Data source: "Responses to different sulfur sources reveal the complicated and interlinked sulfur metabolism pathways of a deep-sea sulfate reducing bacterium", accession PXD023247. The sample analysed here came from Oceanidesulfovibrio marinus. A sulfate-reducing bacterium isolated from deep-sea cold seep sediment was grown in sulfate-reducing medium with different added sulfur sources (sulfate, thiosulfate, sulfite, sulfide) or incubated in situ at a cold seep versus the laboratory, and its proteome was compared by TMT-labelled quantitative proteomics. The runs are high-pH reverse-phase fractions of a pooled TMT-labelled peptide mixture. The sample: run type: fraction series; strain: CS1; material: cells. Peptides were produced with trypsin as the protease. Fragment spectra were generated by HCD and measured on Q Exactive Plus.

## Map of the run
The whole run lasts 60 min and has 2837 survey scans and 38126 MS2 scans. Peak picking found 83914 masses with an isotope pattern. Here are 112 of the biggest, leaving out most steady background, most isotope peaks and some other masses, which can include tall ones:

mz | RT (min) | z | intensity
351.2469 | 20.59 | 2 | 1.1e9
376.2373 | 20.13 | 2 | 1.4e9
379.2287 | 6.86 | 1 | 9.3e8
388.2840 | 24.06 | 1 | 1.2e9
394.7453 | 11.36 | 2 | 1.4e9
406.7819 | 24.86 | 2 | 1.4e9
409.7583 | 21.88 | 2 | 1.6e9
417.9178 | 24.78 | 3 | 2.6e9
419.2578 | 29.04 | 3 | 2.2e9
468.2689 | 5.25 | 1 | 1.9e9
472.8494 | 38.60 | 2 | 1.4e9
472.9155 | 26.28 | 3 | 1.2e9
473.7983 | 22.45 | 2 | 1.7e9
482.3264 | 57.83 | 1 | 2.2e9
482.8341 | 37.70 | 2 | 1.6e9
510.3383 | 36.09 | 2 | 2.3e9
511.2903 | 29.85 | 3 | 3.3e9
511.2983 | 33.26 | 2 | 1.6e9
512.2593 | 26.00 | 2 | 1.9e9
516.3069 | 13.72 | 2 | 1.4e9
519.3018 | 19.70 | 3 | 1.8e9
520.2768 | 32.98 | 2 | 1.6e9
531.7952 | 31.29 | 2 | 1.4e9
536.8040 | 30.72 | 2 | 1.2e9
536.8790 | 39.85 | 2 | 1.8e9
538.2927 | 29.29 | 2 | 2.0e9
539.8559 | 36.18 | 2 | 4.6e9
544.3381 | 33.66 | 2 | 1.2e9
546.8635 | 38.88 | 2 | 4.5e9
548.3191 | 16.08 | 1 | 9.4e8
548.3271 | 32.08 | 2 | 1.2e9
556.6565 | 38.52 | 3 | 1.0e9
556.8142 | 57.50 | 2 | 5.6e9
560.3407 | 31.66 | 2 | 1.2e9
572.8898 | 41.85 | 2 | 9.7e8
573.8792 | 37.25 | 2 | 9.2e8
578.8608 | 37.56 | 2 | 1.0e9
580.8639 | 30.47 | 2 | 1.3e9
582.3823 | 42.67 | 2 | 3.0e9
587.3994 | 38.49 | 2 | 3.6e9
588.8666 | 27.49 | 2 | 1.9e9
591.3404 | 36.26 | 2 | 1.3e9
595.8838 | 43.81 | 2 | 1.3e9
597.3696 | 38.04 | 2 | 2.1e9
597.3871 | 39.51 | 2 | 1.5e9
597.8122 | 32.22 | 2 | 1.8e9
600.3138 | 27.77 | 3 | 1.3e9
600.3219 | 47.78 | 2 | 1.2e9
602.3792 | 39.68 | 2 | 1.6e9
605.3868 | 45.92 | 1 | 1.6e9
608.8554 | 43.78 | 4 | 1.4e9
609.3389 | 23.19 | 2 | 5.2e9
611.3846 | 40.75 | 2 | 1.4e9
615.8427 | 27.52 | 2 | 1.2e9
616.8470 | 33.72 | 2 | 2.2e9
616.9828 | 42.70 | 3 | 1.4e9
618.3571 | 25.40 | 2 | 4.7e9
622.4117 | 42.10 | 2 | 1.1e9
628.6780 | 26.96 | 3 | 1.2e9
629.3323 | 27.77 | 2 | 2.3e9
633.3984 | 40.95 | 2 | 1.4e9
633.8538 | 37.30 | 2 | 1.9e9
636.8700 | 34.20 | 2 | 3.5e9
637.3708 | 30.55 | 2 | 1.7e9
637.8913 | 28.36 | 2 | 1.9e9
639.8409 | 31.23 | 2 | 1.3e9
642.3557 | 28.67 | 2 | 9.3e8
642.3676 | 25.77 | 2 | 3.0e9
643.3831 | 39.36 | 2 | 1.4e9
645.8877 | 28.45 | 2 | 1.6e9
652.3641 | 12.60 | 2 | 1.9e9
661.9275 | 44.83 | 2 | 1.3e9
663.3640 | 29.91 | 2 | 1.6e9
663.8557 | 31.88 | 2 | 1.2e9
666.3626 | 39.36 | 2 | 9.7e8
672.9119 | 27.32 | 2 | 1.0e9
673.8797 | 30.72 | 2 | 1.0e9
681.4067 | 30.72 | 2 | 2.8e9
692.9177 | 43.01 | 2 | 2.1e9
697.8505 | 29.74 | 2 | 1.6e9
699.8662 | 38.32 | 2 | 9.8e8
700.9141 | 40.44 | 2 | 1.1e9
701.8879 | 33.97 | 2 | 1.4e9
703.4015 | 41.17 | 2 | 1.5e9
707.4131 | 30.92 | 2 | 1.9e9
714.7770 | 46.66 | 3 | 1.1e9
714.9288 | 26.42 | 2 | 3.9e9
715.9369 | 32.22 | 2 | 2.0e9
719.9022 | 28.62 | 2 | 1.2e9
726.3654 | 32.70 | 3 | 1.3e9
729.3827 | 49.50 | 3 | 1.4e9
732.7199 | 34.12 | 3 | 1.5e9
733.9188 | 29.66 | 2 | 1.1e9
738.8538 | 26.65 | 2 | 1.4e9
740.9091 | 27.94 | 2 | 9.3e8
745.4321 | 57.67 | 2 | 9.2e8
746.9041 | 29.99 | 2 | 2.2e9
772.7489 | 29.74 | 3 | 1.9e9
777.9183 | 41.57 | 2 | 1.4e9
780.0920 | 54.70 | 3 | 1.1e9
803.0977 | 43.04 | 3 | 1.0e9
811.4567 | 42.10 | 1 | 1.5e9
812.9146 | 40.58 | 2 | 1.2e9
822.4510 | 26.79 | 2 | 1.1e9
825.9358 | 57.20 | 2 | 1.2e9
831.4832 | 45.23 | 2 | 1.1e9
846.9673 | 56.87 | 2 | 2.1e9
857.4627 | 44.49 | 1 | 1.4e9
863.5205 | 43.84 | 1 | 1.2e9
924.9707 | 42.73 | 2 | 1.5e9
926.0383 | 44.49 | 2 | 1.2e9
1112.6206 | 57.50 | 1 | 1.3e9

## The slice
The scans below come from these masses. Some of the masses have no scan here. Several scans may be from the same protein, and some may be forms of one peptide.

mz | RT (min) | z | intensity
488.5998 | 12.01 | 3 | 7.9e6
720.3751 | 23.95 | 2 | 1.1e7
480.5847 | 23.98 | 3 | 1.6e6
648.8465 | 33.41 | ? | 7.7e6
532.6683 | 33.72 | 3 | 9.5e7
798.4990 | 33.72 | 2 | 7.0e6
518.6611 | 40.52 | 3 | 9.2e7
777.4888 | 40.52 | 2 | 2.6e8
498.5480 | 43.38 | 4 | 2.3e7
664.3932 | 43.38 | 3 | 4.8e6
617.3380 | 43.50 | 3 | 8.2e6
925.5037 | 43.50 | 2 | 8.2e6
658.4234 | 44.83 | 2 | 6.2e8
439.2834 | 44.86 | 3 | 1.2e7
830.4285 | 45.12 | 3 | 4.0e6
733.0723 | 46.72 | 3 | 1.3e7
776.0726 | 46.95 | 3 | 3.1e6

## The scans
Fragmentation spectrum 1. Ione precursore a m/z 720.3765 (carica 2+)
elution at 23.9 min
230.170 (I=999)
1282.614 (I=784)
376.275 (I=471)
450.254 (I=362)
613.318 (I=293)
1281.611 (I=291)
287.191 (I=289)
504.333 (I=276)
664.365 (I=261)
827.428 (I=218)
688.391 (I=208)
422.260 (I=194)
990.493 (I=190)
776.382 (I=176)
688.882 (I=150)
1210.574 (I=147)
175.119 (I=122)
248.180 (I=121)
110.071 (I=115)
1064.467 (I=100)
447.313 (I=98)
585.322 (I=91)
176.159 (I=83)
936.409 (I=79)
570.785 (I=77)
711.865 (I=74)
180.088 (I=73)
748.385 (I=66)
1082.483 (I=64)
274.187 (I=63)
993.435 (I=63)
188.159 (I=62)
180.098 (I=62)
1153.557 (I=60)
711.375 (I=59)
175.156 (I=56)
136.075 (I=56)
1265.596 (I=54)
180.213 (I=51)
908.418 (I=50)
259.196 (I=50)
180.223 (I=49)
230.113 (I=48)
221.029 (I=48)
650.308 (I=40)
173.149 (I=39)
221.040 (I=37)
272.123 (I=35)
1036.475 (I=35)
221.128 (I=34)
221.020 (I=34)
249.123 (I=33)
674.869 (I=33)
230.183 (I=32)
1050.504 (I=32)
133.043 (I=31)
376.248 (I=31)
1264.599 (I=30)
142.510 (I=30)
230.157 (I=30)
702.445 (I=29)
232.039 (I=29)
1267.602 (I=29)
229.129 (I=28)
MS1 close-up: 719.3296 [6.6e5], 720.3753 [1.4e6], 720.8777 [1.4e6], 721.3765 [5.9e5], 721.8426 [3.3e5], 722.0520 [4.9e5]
Putative IDs:
#1 (tmt)-GYYYC(cam)GAK(tmt) (prob. 0.99)
Fragment matches: 376.28 y1 | 447.31 y2 | 504.33 y3 | 664.37 y4 | 827.43 y5 | 990.49 y6 | 1153.56 y7 | 287.19 b1 | 450.25 b2 | 613.32 b3 | 776.38 b4 | 936.41 b5 | 993.44 b6 | 1064.47 b7 | 259.20 a1 | 422.26 a2 | 585.32 a3 | 748.39 a4 | 908.42 a5 | 1036.48 a7 | 711.87 precursor-17^2 | 133.04 imm. C(cam) | 136.08 imm. Y | 230.17 tag ion

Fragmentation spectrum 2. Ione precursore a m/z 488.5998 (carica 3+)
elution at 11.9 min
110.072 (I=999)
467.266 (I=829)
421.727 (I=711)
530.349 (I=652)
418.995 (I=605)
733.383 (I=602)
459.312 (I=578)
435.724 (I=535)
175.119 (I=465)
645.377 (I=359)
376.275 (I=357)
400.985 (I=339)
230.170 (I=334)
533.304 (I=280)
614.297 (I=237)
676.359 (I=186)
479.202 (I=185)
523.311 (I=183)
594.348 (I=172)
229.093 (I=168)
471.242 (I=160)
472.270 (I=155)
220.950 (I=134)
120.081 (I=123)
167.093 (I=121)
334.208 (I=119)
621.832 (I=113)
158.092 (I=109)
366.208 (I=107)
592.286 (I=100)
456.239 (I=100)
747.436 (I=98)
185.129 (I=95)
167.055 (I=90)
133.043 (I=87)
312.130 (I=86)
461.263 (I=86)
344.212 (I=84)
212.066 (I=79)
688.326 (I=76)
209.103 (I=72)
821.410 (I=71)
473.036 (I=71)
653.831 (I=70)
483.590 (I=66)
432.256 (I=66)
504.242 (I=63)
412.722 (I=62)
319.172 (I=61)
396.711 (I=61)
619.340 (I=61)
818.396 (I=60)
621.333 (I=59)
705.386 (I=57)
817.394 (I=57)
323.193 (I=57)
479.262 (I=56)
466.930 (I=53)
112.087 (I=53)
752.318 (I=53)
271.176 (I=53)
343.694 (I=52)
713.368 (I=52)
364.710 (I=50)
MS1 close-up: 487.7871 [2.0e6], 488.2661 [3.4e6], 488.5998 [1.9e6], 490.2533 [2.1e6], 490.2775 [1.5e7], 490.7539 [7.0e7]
Putative IDs:
#1 (tmt)-NQFGGHAM(ox)K(tmt) (prob. 0.99)
Fragment matches: 376.28 y1 | 523.31 y2 | 594.35 y3 | 366.21 y4^2 | 344.21 b1 | 472.27 b2 | 619.34 b3 | 676.36 b4 | 733.38 b5 | 435.72 b6^2 | 471.24 b7^2 | 459.31 y2-64 | 530.35 y3-64 | 334.21 y4-64^2 | 705.39 a5 | 467.27 precursor-64^3 | 110.07 imm. H | 120.08 imm. F | 230.17 tag ion

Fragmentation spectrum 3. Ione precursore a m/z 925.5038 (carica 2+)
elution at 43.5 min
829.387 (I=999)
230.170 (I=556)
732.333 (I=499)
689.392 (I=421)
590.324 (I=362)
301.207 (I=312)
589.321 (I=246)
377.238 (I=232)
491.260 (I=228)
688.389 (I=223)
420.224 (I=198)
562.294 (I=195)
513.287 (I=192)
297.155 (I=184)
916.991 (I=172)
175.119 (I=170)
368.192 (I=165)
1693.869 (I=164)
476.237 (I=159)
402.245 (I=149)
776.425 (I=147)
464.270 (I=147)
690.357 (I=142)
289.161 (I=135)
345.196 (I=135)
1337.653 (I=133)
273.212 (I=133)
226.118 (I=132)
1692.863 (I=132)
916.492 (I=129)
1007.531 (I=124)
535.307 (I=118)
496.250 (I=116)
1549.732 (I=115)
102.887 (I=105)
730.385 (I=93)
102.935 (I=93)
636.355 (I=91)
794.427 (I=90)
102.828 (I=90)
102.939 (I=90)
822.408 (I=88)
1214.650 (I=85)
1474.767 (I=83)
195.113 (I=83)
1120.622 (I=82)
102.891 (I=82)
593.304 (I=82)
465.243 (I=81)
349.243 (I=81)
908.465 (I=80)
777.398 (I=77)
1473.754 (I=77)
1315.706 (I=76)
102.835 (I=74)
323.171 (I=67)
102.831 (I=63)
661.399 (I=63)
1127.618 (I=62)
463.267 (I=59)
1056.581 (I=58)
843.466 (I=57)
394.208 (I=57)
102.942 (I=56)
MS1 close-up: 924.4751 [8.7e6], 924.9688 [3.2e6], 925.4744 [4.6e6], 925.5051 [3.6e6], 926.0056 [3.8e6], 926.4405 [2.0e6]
Putative IDs:
#1 (tmt)-FSATSANVIAQEIGGR (prob. 0.99)
Fragment matches: 175.12 y1 | 289.16 y3 | 402.25 y4 | 730.39 y7 | 843.47 y8 | 1056.58 y10 | 1127.62 y11 | 1214.65 y12 | 1315.71 y13 | 1473.75 y15 | 377.24 b1 | 464.27 b2 | 535.31 b3 | 636.36 b4 | 794.43 b6 | 908.47 b7 | 1007.53 b8 | 1120.62 b9 | 349.24 a1 | 916.49 precursor-18^2 | 916.99 precursor-17^2 | 230.17 tag ion | 1474.77 y15+i

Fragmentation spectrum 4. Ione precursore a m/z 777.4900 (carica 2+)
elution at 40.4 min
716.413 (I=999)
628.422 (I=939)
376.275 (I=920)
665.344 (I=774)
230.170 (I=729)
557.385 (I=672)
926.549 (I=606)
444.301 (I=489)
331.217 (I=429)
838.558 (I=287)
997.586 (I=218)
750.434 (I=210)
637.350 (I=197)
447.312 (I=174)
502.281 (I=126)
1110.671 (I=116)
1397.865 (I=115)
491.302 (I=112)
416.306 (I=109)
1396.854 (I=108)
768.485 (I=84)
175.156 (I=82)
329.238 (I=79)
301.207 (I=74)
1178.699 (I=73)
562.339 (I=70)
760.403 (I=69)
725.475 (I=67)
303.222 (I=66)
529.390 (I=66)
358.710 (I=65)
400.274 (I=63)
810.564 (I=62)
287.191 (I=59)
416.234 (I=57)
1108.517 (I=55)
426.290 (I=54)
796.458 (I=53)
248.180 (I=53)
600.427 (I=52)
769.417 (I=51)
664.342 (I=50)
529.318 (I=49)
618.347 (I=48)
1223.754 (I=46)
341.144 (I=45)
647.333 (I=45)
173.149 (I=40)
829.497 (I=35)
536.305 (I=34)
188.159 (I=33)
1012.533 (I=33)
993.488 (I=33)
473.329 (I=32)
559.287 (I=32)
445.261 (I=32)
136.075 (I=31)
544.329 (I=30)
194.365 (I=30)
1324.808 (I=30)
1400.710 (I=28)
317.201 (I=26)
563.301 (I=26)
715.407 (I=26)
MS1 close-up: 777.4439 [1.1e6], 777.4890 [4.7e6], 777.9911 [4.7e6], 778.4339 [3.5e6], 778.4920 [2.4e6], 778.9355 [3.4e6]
Putative IDs:
#1 (tmt)-TILAPIPQDK(tmt) (prob. 0.99)
Fragment matches: 376.28 y1 | 491.30 y2 | 716.41 y4 | 829.50 y5 | 926.55 y6 | 997.59 y7 | 1110.67 y8 | 1223.75 y9 | 331.22 b1 | 444.30 b2 | 557.39 b3 | 628.42 b4 | 725.48 b5 | 838.56 b6 | 1178.70 b9 | 426.29 b2-18 | 303.22 a1 | 416.31 a2 | 529.39 a3 | 600.43 a4 | 810.56 a6 | 768.49 precursor-18^2 | 341.14 int PQD | 230.17 tag ion
Likely also present: (tmt)-SQVTDFLC(cam)K(tmt) (2+, m/z 778.43): 445.26 b2 | 536.31 y2 | 544.33 b3 | 760.40 b5 | 796.46 y4 | 1012.53 y6

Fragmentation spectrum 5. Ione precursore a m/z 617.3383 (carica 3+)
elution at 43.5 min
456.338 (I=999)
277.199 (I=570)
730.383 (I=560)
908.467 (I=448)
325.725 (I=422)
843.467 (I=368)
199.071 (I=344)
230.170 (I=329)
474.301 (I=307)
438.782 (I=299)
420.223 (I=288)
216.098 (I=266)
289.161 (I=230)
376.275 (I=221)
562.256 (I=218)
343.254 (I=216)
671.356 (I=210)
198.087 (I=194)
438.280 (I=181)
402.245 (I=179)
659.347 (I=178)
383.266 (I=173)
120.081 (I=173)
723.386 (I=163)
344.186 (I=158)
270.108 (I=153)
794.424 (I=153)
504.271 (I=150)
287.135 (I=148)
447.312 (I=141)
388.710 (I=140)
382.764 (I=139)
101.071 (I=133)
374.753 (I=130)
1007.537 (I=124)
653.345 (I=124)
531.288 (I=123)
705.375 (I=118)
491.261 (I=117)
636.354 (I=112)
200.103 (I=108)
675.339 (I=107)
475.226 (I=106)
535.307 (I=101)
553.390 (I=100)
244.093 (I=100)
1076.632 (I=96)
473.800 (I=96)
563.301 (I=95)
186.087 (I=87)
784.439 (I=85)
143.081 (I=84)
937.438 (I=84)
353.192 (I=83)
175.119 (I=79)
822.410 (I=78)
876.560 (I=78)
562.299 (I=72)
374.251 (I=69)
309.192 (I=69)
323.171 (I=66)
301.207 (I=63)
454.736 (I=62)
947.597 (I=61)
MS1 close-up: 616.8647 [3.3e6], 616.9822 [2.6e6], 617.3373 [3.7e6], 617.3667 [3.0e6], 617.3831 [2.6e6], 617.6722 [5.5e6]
Same neutral mass as scan 3, in a different charge state and at about the same time. The peaks in common include scan 3's b6, b7, b8, y1, y3, y4, y7 and y8.
Putative IDs:
#1 (tmt)-FSATSANVIAQEIGGR (prob. 0.99)
Fragment matches: 175.12 y1 | 289.16 y3 | 402.25 y4 | 531.29 y5 | 659.35 y6 | 730.38 y7 | 843.47 y8 | 535.31 b3 | 636.35 b4 | 723.39 b5 | 794.42 b6 | 908.47 b7 | 1007.54 b8 | 705.38 b5-18 | 101.07 imm. Q | 120.08 imm. F | 230.17 tag ion

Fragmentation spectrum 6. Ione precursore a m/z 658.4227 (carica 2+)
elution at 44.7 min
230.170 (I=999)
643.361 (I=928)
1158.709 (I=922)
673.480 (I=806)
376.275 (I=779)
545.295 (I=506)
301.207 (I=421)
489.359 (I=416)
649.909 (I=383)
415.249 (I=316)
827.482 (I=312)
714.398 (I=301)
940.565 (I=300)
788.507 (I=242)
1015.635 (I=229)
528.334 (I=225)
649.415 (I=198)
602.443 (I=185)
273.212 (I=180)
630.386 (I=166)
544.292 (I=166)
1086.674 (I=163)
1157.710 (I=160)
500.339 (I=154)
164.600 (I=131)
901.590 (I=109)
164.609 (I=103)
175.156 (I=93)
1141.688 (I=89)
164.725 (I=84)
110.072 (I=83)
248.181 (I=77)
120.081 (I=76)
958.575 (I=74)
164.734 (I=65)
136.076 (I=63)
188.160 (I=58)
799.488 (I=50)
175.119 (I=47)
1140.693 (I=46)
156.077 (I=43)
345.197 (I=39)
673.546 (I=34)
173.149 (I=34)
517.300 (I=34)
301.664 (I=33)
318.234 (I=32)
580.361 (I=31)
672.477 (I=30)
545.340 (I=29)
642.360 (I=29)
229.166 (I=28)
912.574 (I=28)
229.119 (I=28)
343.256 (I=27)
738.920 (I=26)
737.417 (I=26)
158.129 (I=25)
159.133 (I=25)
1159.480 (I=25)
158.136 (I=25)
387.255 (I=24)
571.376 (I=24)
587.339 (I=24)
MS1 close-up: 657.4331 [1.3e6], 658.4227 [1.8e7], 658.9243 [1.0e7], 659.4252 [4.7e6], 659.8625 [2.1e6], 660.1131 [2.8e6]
Putative IDs:
#1 (tmt)-ANLDALLK(tmt) (prob. 0.99)
Fragment matches: 376.28 y1 | 489.36 y2 | 602.44 y3 | 673.48 y4 | 788.51 y5 | 901.59 y6 | 1015.64 y7 | 301.21 b1 | 415.25 b2 | 528.33 b3 | 643.36 b4 | 714.40 b5 | 827.48 b6 | 940.57 b7 | 273.21 a1 | 387.26 a2 | 500.34 a3 | 799.49 a6 | 912.57 a7 | 649.42 precursor-18^2 | 649.91 precursor-17^2 | 229.12 int LD | 230.17 tag ion

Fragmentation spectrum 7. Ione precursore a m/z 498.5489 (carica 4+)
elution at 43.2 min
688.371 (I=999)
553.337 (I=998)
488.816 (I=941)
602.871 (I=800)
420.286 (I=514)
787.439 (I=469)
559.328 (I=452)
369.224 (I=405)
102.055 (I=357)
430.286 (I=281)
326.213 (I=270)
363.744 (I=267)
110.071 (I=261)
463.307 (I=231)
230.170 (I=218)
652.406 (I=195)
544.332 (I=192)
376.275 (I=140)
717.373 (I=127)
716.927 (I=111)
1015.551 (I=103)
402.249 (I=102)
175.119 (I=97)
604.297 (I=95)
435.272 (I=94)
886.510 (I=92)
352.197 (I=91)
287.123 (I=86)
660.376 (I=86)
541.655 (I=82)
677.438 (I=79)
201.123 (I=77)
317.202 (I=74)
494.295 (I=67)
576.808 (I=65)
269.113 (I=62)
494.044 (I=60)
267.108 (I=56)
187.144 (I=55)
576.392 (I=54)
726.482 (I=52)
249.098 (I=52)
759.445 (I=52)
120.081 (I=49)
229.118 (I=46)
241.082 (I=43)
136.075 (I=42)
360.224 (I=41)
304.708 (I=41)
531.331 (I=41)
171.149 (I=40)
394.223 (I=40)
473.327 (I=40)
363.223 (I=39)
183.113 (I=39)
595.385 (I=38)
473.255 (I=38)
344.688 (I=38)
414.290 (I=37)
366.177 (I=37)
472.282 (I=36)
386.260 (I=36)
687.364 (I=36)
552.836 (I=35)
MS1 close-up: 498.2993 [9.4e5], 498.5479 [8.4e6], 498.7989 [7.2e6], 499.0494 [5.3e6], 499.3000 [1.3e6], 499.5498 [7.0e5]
Putative IDs:
#1 (tmt)-SLEEVVEHLK(tmt)PPR (prob. 0.99)
Fragment matches: 175.12 y1 | 369.22 y3 | 726.48 y4 | 363.74 y4^2 | 420.29 y5^2 | 488.82 y6^2 | 326.21 y6^3 | 553.34 y7^2 | 602.87 y8^2 | 402.25 y8^3 | 652.41 y9^2 | 435.27 y9^3 | 716.93 y10^2 | 317.20 b1 | 430.29 b2 | 559.33 b3 | 688.37 b4 | 787.44 b5 | 886.51 b6 | 1015.55 b7 | 576.81 b8^2 | 541.66 b10^3 | 352.20 y3-17 | 544.33 y7-18^2 | 531.33 a3 | 660.38 a4 | 759.45 a5 | 494.04 precursor-18^4 | 494.30 precursor-17^4 | 201.12 int EV-28 | 229.12 int EV | 249.10 int EH-18 | 267.11 int EH | 366.18 int VEH | 102.06 imm. E | 110.07 imm. H | 230.17 tag ion

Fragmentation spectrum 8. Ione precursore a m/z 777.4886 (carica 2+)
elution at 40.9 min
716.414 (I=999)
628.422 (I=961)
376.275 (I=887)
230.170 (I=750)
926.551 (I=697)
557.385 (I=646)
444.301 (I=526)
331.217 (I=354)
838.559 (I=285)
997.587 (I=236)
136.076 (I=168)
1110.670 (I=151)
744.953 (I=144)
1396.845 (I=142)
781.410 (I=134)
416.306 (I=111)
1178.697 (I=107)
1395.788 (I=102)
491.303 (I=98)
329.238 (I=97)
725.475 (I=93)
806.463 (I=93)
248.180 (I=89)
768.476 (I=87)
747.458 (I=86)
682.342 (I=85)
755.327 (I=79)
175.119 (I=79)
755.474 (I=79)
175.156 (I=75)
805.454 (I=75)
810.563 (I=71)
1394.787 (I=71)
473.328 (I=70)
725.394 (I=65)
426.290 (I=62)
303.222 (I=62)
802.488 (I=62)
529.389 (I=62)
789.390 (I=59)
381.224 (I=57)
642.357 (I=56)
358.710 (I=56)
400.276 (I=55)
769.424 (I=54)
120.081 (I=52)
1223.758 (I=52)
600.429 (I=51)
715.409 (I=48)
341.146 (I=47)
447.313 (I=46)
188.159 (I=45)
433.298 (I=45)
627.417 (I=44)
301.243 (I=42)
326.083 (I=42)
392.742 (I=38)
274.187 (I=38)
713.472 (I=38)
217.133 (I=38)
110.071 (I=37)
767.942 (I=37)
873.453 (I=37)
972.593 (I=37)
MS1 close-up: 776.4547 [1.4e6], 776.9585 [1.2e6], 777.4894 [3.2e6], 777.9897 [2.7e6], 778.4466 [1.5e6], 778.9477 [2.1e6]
The same precursor as scan 4. Shared peaks include scan 4's b9, y1, y2, y4, y6, y7, y8 and y9.
Putative IDs:
#1 (tmt)-TILAPIPQDK(tmt) (prob. 0.99)
Fragment matches: 376.28 y1 | 491.30 y2 | 716.41 y4 | 926.55 y6 | 997.59 y7 | 1110.67 y8 | 1223.76 y9 | 331.22 b1 | 444.30 b2 | 557.39 b3 | 628.42 b4 | 725.48 b5 | 838.56 b6 | 1178.70 b9 | 426.29 b2-18 | 303.22 a1 | 416.31 a2 | 529.39 a3 | 600.43 a4 | 810.56 a6 | 768.48 precursor-18^2 | 341.15 int PQD | 230.17 tag ion

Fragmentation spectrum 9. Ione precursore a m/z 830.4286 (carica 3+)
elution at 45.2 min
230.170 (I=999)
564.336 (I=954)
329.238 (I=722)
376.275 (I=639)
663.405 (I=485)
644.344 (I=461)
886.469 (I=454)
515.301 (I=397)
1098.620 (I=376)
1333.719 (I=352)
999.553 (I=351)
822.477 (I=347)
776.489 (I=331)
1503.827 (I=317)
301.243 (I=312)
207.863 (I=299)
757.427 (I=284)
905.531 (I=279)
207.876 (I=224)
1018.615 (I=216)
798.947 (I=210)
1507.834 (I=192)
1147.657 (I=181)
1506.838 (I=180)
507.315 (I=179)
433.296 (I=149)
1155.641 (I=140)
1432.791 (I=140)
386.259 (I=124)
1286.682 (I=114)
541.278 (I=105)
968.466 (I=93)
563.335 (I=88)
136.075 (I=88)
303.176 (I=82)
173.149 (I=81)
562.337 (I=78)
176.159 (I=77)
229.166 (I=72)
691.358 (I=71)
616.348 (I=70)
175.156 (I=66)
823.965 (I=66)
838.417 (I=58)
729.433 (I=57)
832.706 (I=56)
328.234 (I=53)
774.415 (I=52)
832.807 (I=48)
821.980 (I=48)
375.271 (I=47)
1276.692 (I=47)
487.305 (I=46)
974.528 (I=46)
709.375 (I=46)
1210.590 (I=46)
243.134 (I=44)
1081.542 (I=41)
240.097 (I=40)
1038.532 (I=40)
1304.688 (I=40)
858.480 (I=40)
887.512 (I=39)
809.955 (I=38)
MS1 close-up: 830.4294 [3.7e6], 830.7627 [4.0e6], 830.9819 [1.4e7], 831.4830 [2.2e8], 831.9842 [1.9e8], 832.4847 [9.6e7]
Putative IDs:
#1 (tmt)-FAQDYNLEQISIEM(ox)EGK(tmt) (prob. 0.90)
Fragment matches: 376.28 y1 | 433.30 y2 | 562.34 y3 | 709.38 y4 | 838.42 y5 | 1038.53 y7 | 691.36 b4 | 968.47 b6 | 1081.54 b7 | 1210.59 b8 | 774.42 y5-64 | 974.53 y7-64 | 136.08 imm. Y | 230.17 tag ion

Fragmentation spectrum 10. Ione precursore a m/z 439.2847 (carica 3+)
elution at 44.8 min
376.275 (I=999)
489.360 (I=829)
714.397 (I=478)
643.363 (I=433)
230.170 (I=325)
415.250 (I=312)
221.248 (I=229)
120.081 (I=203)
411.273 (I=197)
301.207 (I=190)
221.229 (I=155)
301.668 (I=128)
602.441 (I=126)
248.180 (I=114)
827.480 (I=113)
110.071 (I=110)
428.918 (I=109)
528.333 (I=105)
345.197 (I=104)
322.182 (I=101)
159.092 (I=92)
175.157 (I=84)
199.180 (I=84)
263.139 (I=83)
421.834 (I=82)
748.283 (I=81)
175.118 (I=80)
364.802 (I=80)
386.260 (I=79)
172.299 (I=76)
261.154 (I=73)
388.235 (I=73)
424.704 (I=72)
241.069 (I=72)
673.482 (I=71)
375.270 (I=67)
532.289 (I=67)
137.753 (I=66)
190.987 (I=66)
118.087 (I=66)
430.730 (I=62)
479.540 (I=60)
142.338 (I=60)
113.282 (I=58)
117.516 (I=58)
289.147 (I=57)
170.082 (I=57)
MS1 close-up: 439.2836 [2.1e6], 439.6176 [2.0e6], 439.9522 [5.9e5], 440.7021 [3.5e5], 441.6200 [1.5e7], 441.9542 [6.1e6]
Same neutral mass as scan 6, in a different charge state and at about the same time. Recurring here: that scan's b3, b4, b5, b6, y1, y2, y3 and y4.
Putative IDs:
#1 (tmt)-ANLDALLK(tmt) (prob. 0.99)
Fragment matches: 376.28 y1 | 489.36 y2 | 602.44 y3 | 673.48 y4 | 301.21 b1 | 415.25 b2 | 528.33 b3 | 643.36 b4 | 714.40 b5 | 827.48 b6 | 230.17 tag ion

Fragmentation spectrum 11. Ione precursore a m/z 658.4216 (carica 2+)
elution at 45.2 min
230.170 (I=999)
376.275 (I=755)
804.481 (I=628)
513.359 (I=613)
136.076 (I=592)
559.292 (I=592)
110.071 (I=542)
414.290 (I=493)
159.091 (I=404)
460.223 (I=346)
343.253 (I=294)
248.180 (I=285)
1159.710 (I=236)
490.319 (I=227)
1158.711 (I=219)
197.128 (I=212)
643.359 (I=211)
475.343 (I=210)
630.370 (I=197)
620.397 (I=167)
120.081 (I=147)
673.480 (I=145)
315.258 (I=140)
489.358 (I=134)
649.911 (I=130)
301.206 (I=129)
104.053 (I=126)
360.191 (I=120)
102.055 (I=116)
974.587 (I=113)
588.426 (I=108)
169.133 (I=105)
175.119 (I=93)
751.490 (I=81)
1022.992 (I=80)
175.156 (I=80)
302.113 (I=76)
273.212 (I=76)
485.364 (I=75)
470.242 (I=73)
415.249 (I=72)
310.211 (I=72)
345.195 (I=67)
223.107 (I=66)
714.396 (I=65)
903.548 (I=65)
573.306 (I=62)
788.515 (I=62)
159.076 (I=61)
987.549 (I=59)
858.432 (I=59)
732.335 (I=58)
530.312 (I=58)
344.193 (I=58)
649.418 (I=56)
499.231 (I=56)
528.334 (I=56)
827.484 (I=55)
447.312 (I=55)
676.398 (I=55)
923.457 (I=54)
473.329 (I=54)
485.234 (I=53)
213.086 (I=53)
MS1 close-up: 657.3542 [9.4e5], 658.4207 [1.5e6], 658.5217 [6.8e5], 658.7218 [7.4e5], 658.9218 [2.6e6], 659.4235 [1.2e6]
Same precursor as scan 6. The peaks in common include that scan's b2, b3, b4, b5, b6, y1, y2 and y4.
Putative IDs:
#1 (tmt)-ANLDALLK(tmt) (prob. 0.99)
Fragment matches: 376.28 y1 | 489.36 y2 | 673.48 y4 | 301.21 b1 | 415.25 b2 | 528.33 b3 | 643.36 b4 | 714.40 b5 | 827.48 b6 | 273.21 a1 | 649.42 precursor-18^2 | 649.91 precursor-17^2 | 230.17 tag ion

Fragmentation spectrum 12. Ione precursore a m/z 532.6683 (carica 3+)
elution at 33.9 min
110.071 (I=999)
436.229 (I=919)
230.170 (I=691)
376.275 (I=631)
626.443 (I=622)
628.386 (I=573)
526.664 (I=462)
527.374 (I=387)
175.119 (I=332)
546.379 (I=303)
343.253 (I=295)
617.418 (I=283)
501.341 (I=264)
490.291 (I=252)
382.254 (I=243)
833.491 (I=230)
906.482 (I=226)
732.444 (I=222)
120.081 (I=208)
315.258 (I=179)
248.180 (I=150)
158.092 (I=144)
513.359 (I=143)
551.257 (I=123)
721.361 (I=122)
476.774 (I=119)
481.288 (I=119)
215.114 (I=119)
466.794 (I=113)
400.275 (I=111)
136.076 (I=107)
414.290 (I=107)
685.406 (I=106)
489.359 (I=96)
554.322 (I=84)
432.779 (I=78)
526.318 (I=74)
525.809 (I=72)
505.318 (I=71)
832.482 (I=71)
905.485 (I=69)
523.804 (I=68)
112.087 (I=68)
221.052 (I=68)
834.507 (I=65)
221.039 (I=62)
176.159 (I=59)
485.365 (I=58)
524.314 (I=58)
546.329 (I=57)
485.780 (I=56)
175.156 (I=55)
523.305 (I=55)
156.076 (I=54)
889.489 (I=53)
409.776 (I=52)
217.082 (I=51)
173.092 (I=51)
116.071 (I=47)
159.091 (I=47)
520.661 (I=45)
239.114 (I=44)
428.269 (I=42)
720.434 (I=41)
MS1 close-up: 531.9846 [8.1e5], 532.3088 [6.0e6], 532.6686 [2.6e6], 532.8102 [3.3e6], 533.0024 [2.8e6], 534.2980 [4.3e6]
Putative IDs:
#1 (tmt)-LAIVHTDAGIK(tmt) (prob. 0.99)
Fragment matches: 376.28 y1 | 489.36 y2 | 546.38 y3 | 617.42 y4 | 732.44 y5 | 833.49 y6 | 485.78 y7^2 | 343.25 b1 | 414.29 b2 | 527.37 b3 | 626.44 b4 | 382.25 b5^2 | 432.78 b6^2 | 490.29 b7^2 | 525.81 b8^2 | 554.32 b9^2 | 476.77 y7-18^2 | 481.29 b7-18^2 | 315.26 a1 | 526.66 precursor-18^3 | 217.08 int TD | 239.11 int HT | 110.07 imm. H | 230.17 tag ion

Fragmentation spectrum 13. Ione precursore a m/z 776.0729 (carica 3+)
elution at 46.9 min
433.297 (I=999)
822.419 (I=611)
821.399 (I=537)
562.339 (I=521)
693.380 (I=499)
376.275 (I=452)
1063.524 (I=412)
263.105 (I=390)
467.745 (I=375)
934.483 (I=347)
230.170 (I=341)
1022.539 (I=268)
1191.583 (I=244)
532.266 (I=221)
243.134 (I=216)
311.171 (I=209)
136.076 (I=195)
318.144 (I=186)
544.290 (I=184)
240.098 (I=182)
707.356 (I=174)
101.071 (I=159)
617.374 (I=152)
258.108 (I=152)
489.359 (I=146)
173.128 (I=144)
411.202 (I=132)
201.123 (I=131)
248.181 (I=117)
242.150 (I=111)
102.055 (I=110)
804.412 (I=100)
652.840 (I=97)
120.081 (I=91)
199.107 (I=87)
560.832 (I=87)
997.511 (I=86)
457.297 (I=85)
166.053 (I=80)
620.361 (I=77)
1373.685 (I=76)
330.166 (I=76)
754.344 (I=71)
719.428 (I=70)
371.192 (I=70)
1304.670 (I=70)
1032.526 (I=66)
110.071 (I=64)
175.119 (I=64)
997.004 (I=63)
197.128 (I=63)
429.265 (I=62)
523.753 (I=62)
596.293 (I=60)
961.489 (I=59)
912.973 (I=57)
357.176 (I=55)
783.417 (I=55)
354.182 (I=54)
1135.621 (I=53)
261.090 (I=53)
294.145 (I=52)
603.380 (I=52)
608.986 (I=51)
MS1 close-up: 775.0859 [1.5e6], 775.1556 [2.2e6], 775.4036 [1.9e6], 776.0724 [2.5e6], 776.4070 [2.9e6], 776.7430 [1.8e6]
Compared with scan 9, the neutral mass is about 163.07 Da lighter. Shared peaks include scan 9's y1, y2 and y3.
Putative IDs:
#1 (tmt)-AQDYNLEQISIEMEGK(tmt) (prob. 0.99)
Fragment matches: 376.28 y1 | 433.30 y2 | 562.34 y3 | 693.38 y4 | 822.42 y5 | 1022.54 y7 | 1135.62 y8 | 429.27 b2 | 544.29 b3 | 707.36 b4 | 821.40 b5 | 934.48 b6 | 1063.52 b7 | 1191.58 b8 | 1304.67 b9 | 804.41 y5-18 | 1373.69 b10-18 | 173.13 int IS-28 | 201.12 int IS | 240.10 int EQ-18 | 242.15 int QI | 243.13 int LE | 258.11 int EQ | 261.09 int EM | 330.17 int SIE | 357.18 int NLE | 371.19 int LEQ | 101.07 imm. Q | 102.06 imm. E | 136.08 imm. Y | 230.17 tag ion

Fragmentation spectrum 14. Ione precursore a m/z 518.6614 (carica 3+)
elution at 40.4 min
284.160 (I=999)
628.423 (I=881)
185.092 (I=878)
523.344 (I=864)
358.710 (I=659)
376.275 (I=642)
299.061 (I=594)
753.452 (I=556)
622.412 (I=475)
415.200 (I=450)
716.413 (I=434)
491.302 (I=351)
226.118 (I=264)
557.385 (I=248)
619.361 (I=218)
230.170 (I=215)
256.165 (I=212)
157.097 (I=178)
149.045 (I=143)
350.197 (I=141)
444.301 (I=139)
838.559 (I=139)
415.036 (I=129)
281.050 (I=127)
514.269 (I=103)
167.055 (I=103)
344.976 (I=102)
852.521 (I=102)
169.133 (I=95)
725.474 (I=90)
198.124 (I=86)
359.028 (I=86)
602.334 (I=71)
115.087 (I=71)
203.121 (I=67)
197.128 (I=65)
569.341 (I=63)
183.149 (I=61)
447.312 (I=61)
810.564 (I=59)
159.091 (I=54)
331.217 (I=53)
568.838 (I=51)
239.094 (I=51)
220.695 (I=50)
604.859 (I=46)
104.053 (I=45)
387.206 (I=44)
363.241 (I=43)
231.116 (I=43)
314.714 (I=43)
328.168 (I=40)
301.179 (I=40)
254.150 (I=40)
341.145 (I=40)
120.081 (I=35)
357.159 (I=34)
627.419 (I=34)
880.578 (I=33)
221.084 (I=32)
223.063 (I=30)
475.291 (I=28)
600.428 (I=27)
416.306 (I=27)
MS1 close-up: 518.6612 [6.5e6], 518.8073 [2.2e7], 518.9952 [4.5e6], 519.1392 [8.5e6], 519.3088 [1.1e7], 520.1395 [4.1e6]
The same neutral mass as scan 8, at another charge and at about the same time. Recurring here: scan 8's b2, b3, b4, b5, b6, y1, y2 and y4.
Putative IDs:
#1 (tmt)-TILAPIPQDK(tmt) (prob. 0.99)
Fragment matches: 376.28 y1 | 491.30 y2 | 619.36 y3 | 716.41 y4 | 358.71 y4^2 | 331.22 b1 | 444.30 b2 | 557.39 b3 | 628.42 b4 | 725.47 b5 | 838.56 b6 | 602.33 y3-17 | 301.18 y3-18^2 | 350.20 y4-17^2 | 416.31 a2 | 600.43 a4 | 810.56 a6 | 341.15 int PQD | 230.17 tag ion

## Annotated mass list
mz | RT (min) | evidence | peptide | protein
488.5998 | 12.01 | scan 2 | (tmt)-NQFGGHAM(ox)K(tmt) | gnd
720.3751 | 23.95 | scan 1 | (tmt)-GYYYC(cam)GAK(tmt) | gnd
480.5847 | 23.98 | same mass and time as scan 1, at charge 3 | (tmt)-GYYYC(cam)GAK(tmt) | gnd
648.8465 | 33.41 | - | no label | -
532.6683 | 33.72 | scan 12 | (tmt)-LAIVHTDAGIK(tmt) | ABC transporter substrate-binding protein (A0ABX6NM38)
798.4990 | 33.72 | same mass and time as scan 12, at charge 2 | (tmt)-LAIVHTDAGIK(tmt) | ABC transporter substrate-binding protein (A0ABX6NM38)
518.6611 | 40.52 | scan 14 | (tmt)-TILAPIPQDK(tmt) | ABC transporter substrate-binding protein (A0ABX6NM38)
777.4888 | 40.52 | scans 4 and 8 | (tmt)-TILAPIPQDK(tmt) | ABC transporter substrate-binding protein (A0ABX6NM38)
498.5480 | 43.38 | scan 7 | (tmt)-SLEEVVEHLK(tmt)PPR | gnd
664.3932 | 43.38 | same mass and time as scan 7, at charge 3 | (tmt)-SLEEVVEHLK(tmt)PPR | gnd
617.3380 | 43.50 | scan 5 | (tmt)-FSATSANVIAQEIGGR | ABC transporter substrate-binding protein (A0ABX6NM38)
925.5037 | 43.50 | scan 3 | (tmt)-FSATSANVIAQEIGGR | ABC transporter substrate-binding protein (A0ABX6NM38)
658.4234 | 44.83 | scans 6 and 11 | (tmt)-ANLDALLK(tmt) | ABC transporter substrate-binding protein (A0ABX6NM38)
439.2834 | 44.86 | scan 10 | (tmt)-ANLDALLK(tmt) | ABC transporter substrate-binding protein (A0ABX6NM38)
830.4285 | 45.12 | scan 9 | (tmt)-FAQDYNLEQISIEM(ox)EGK(tmt) | ABC transporter substrate-binding protein (A0ABX6NM38)
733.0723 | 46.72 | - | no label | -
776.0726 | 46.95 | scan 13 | (tmt)-AQDYNLEQISIEMEGK(tmt) | ABC transporter substrate-binding protein (A0ABX6NM38)

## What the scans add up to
- Scans 1, 2 and 7: 3 peptides of Decarboxylating 6-phosphogluconate dehydrogenase (gnd, A0A6P1ZBD4). These scans cover residues 50-62, 158-165 and 292-300 of its 303 residues.
- Scans 3, 4, 5, 6, 8, 9, 10, 11, 12, 13 and 14: 6 peptides of ABC transporter substrate-binding protein (E8L03_20295, A0ABX6NM38). These scans cover residues 99-109, 198-205, 216-225, 238-254 and 282-297 of its 325 residues.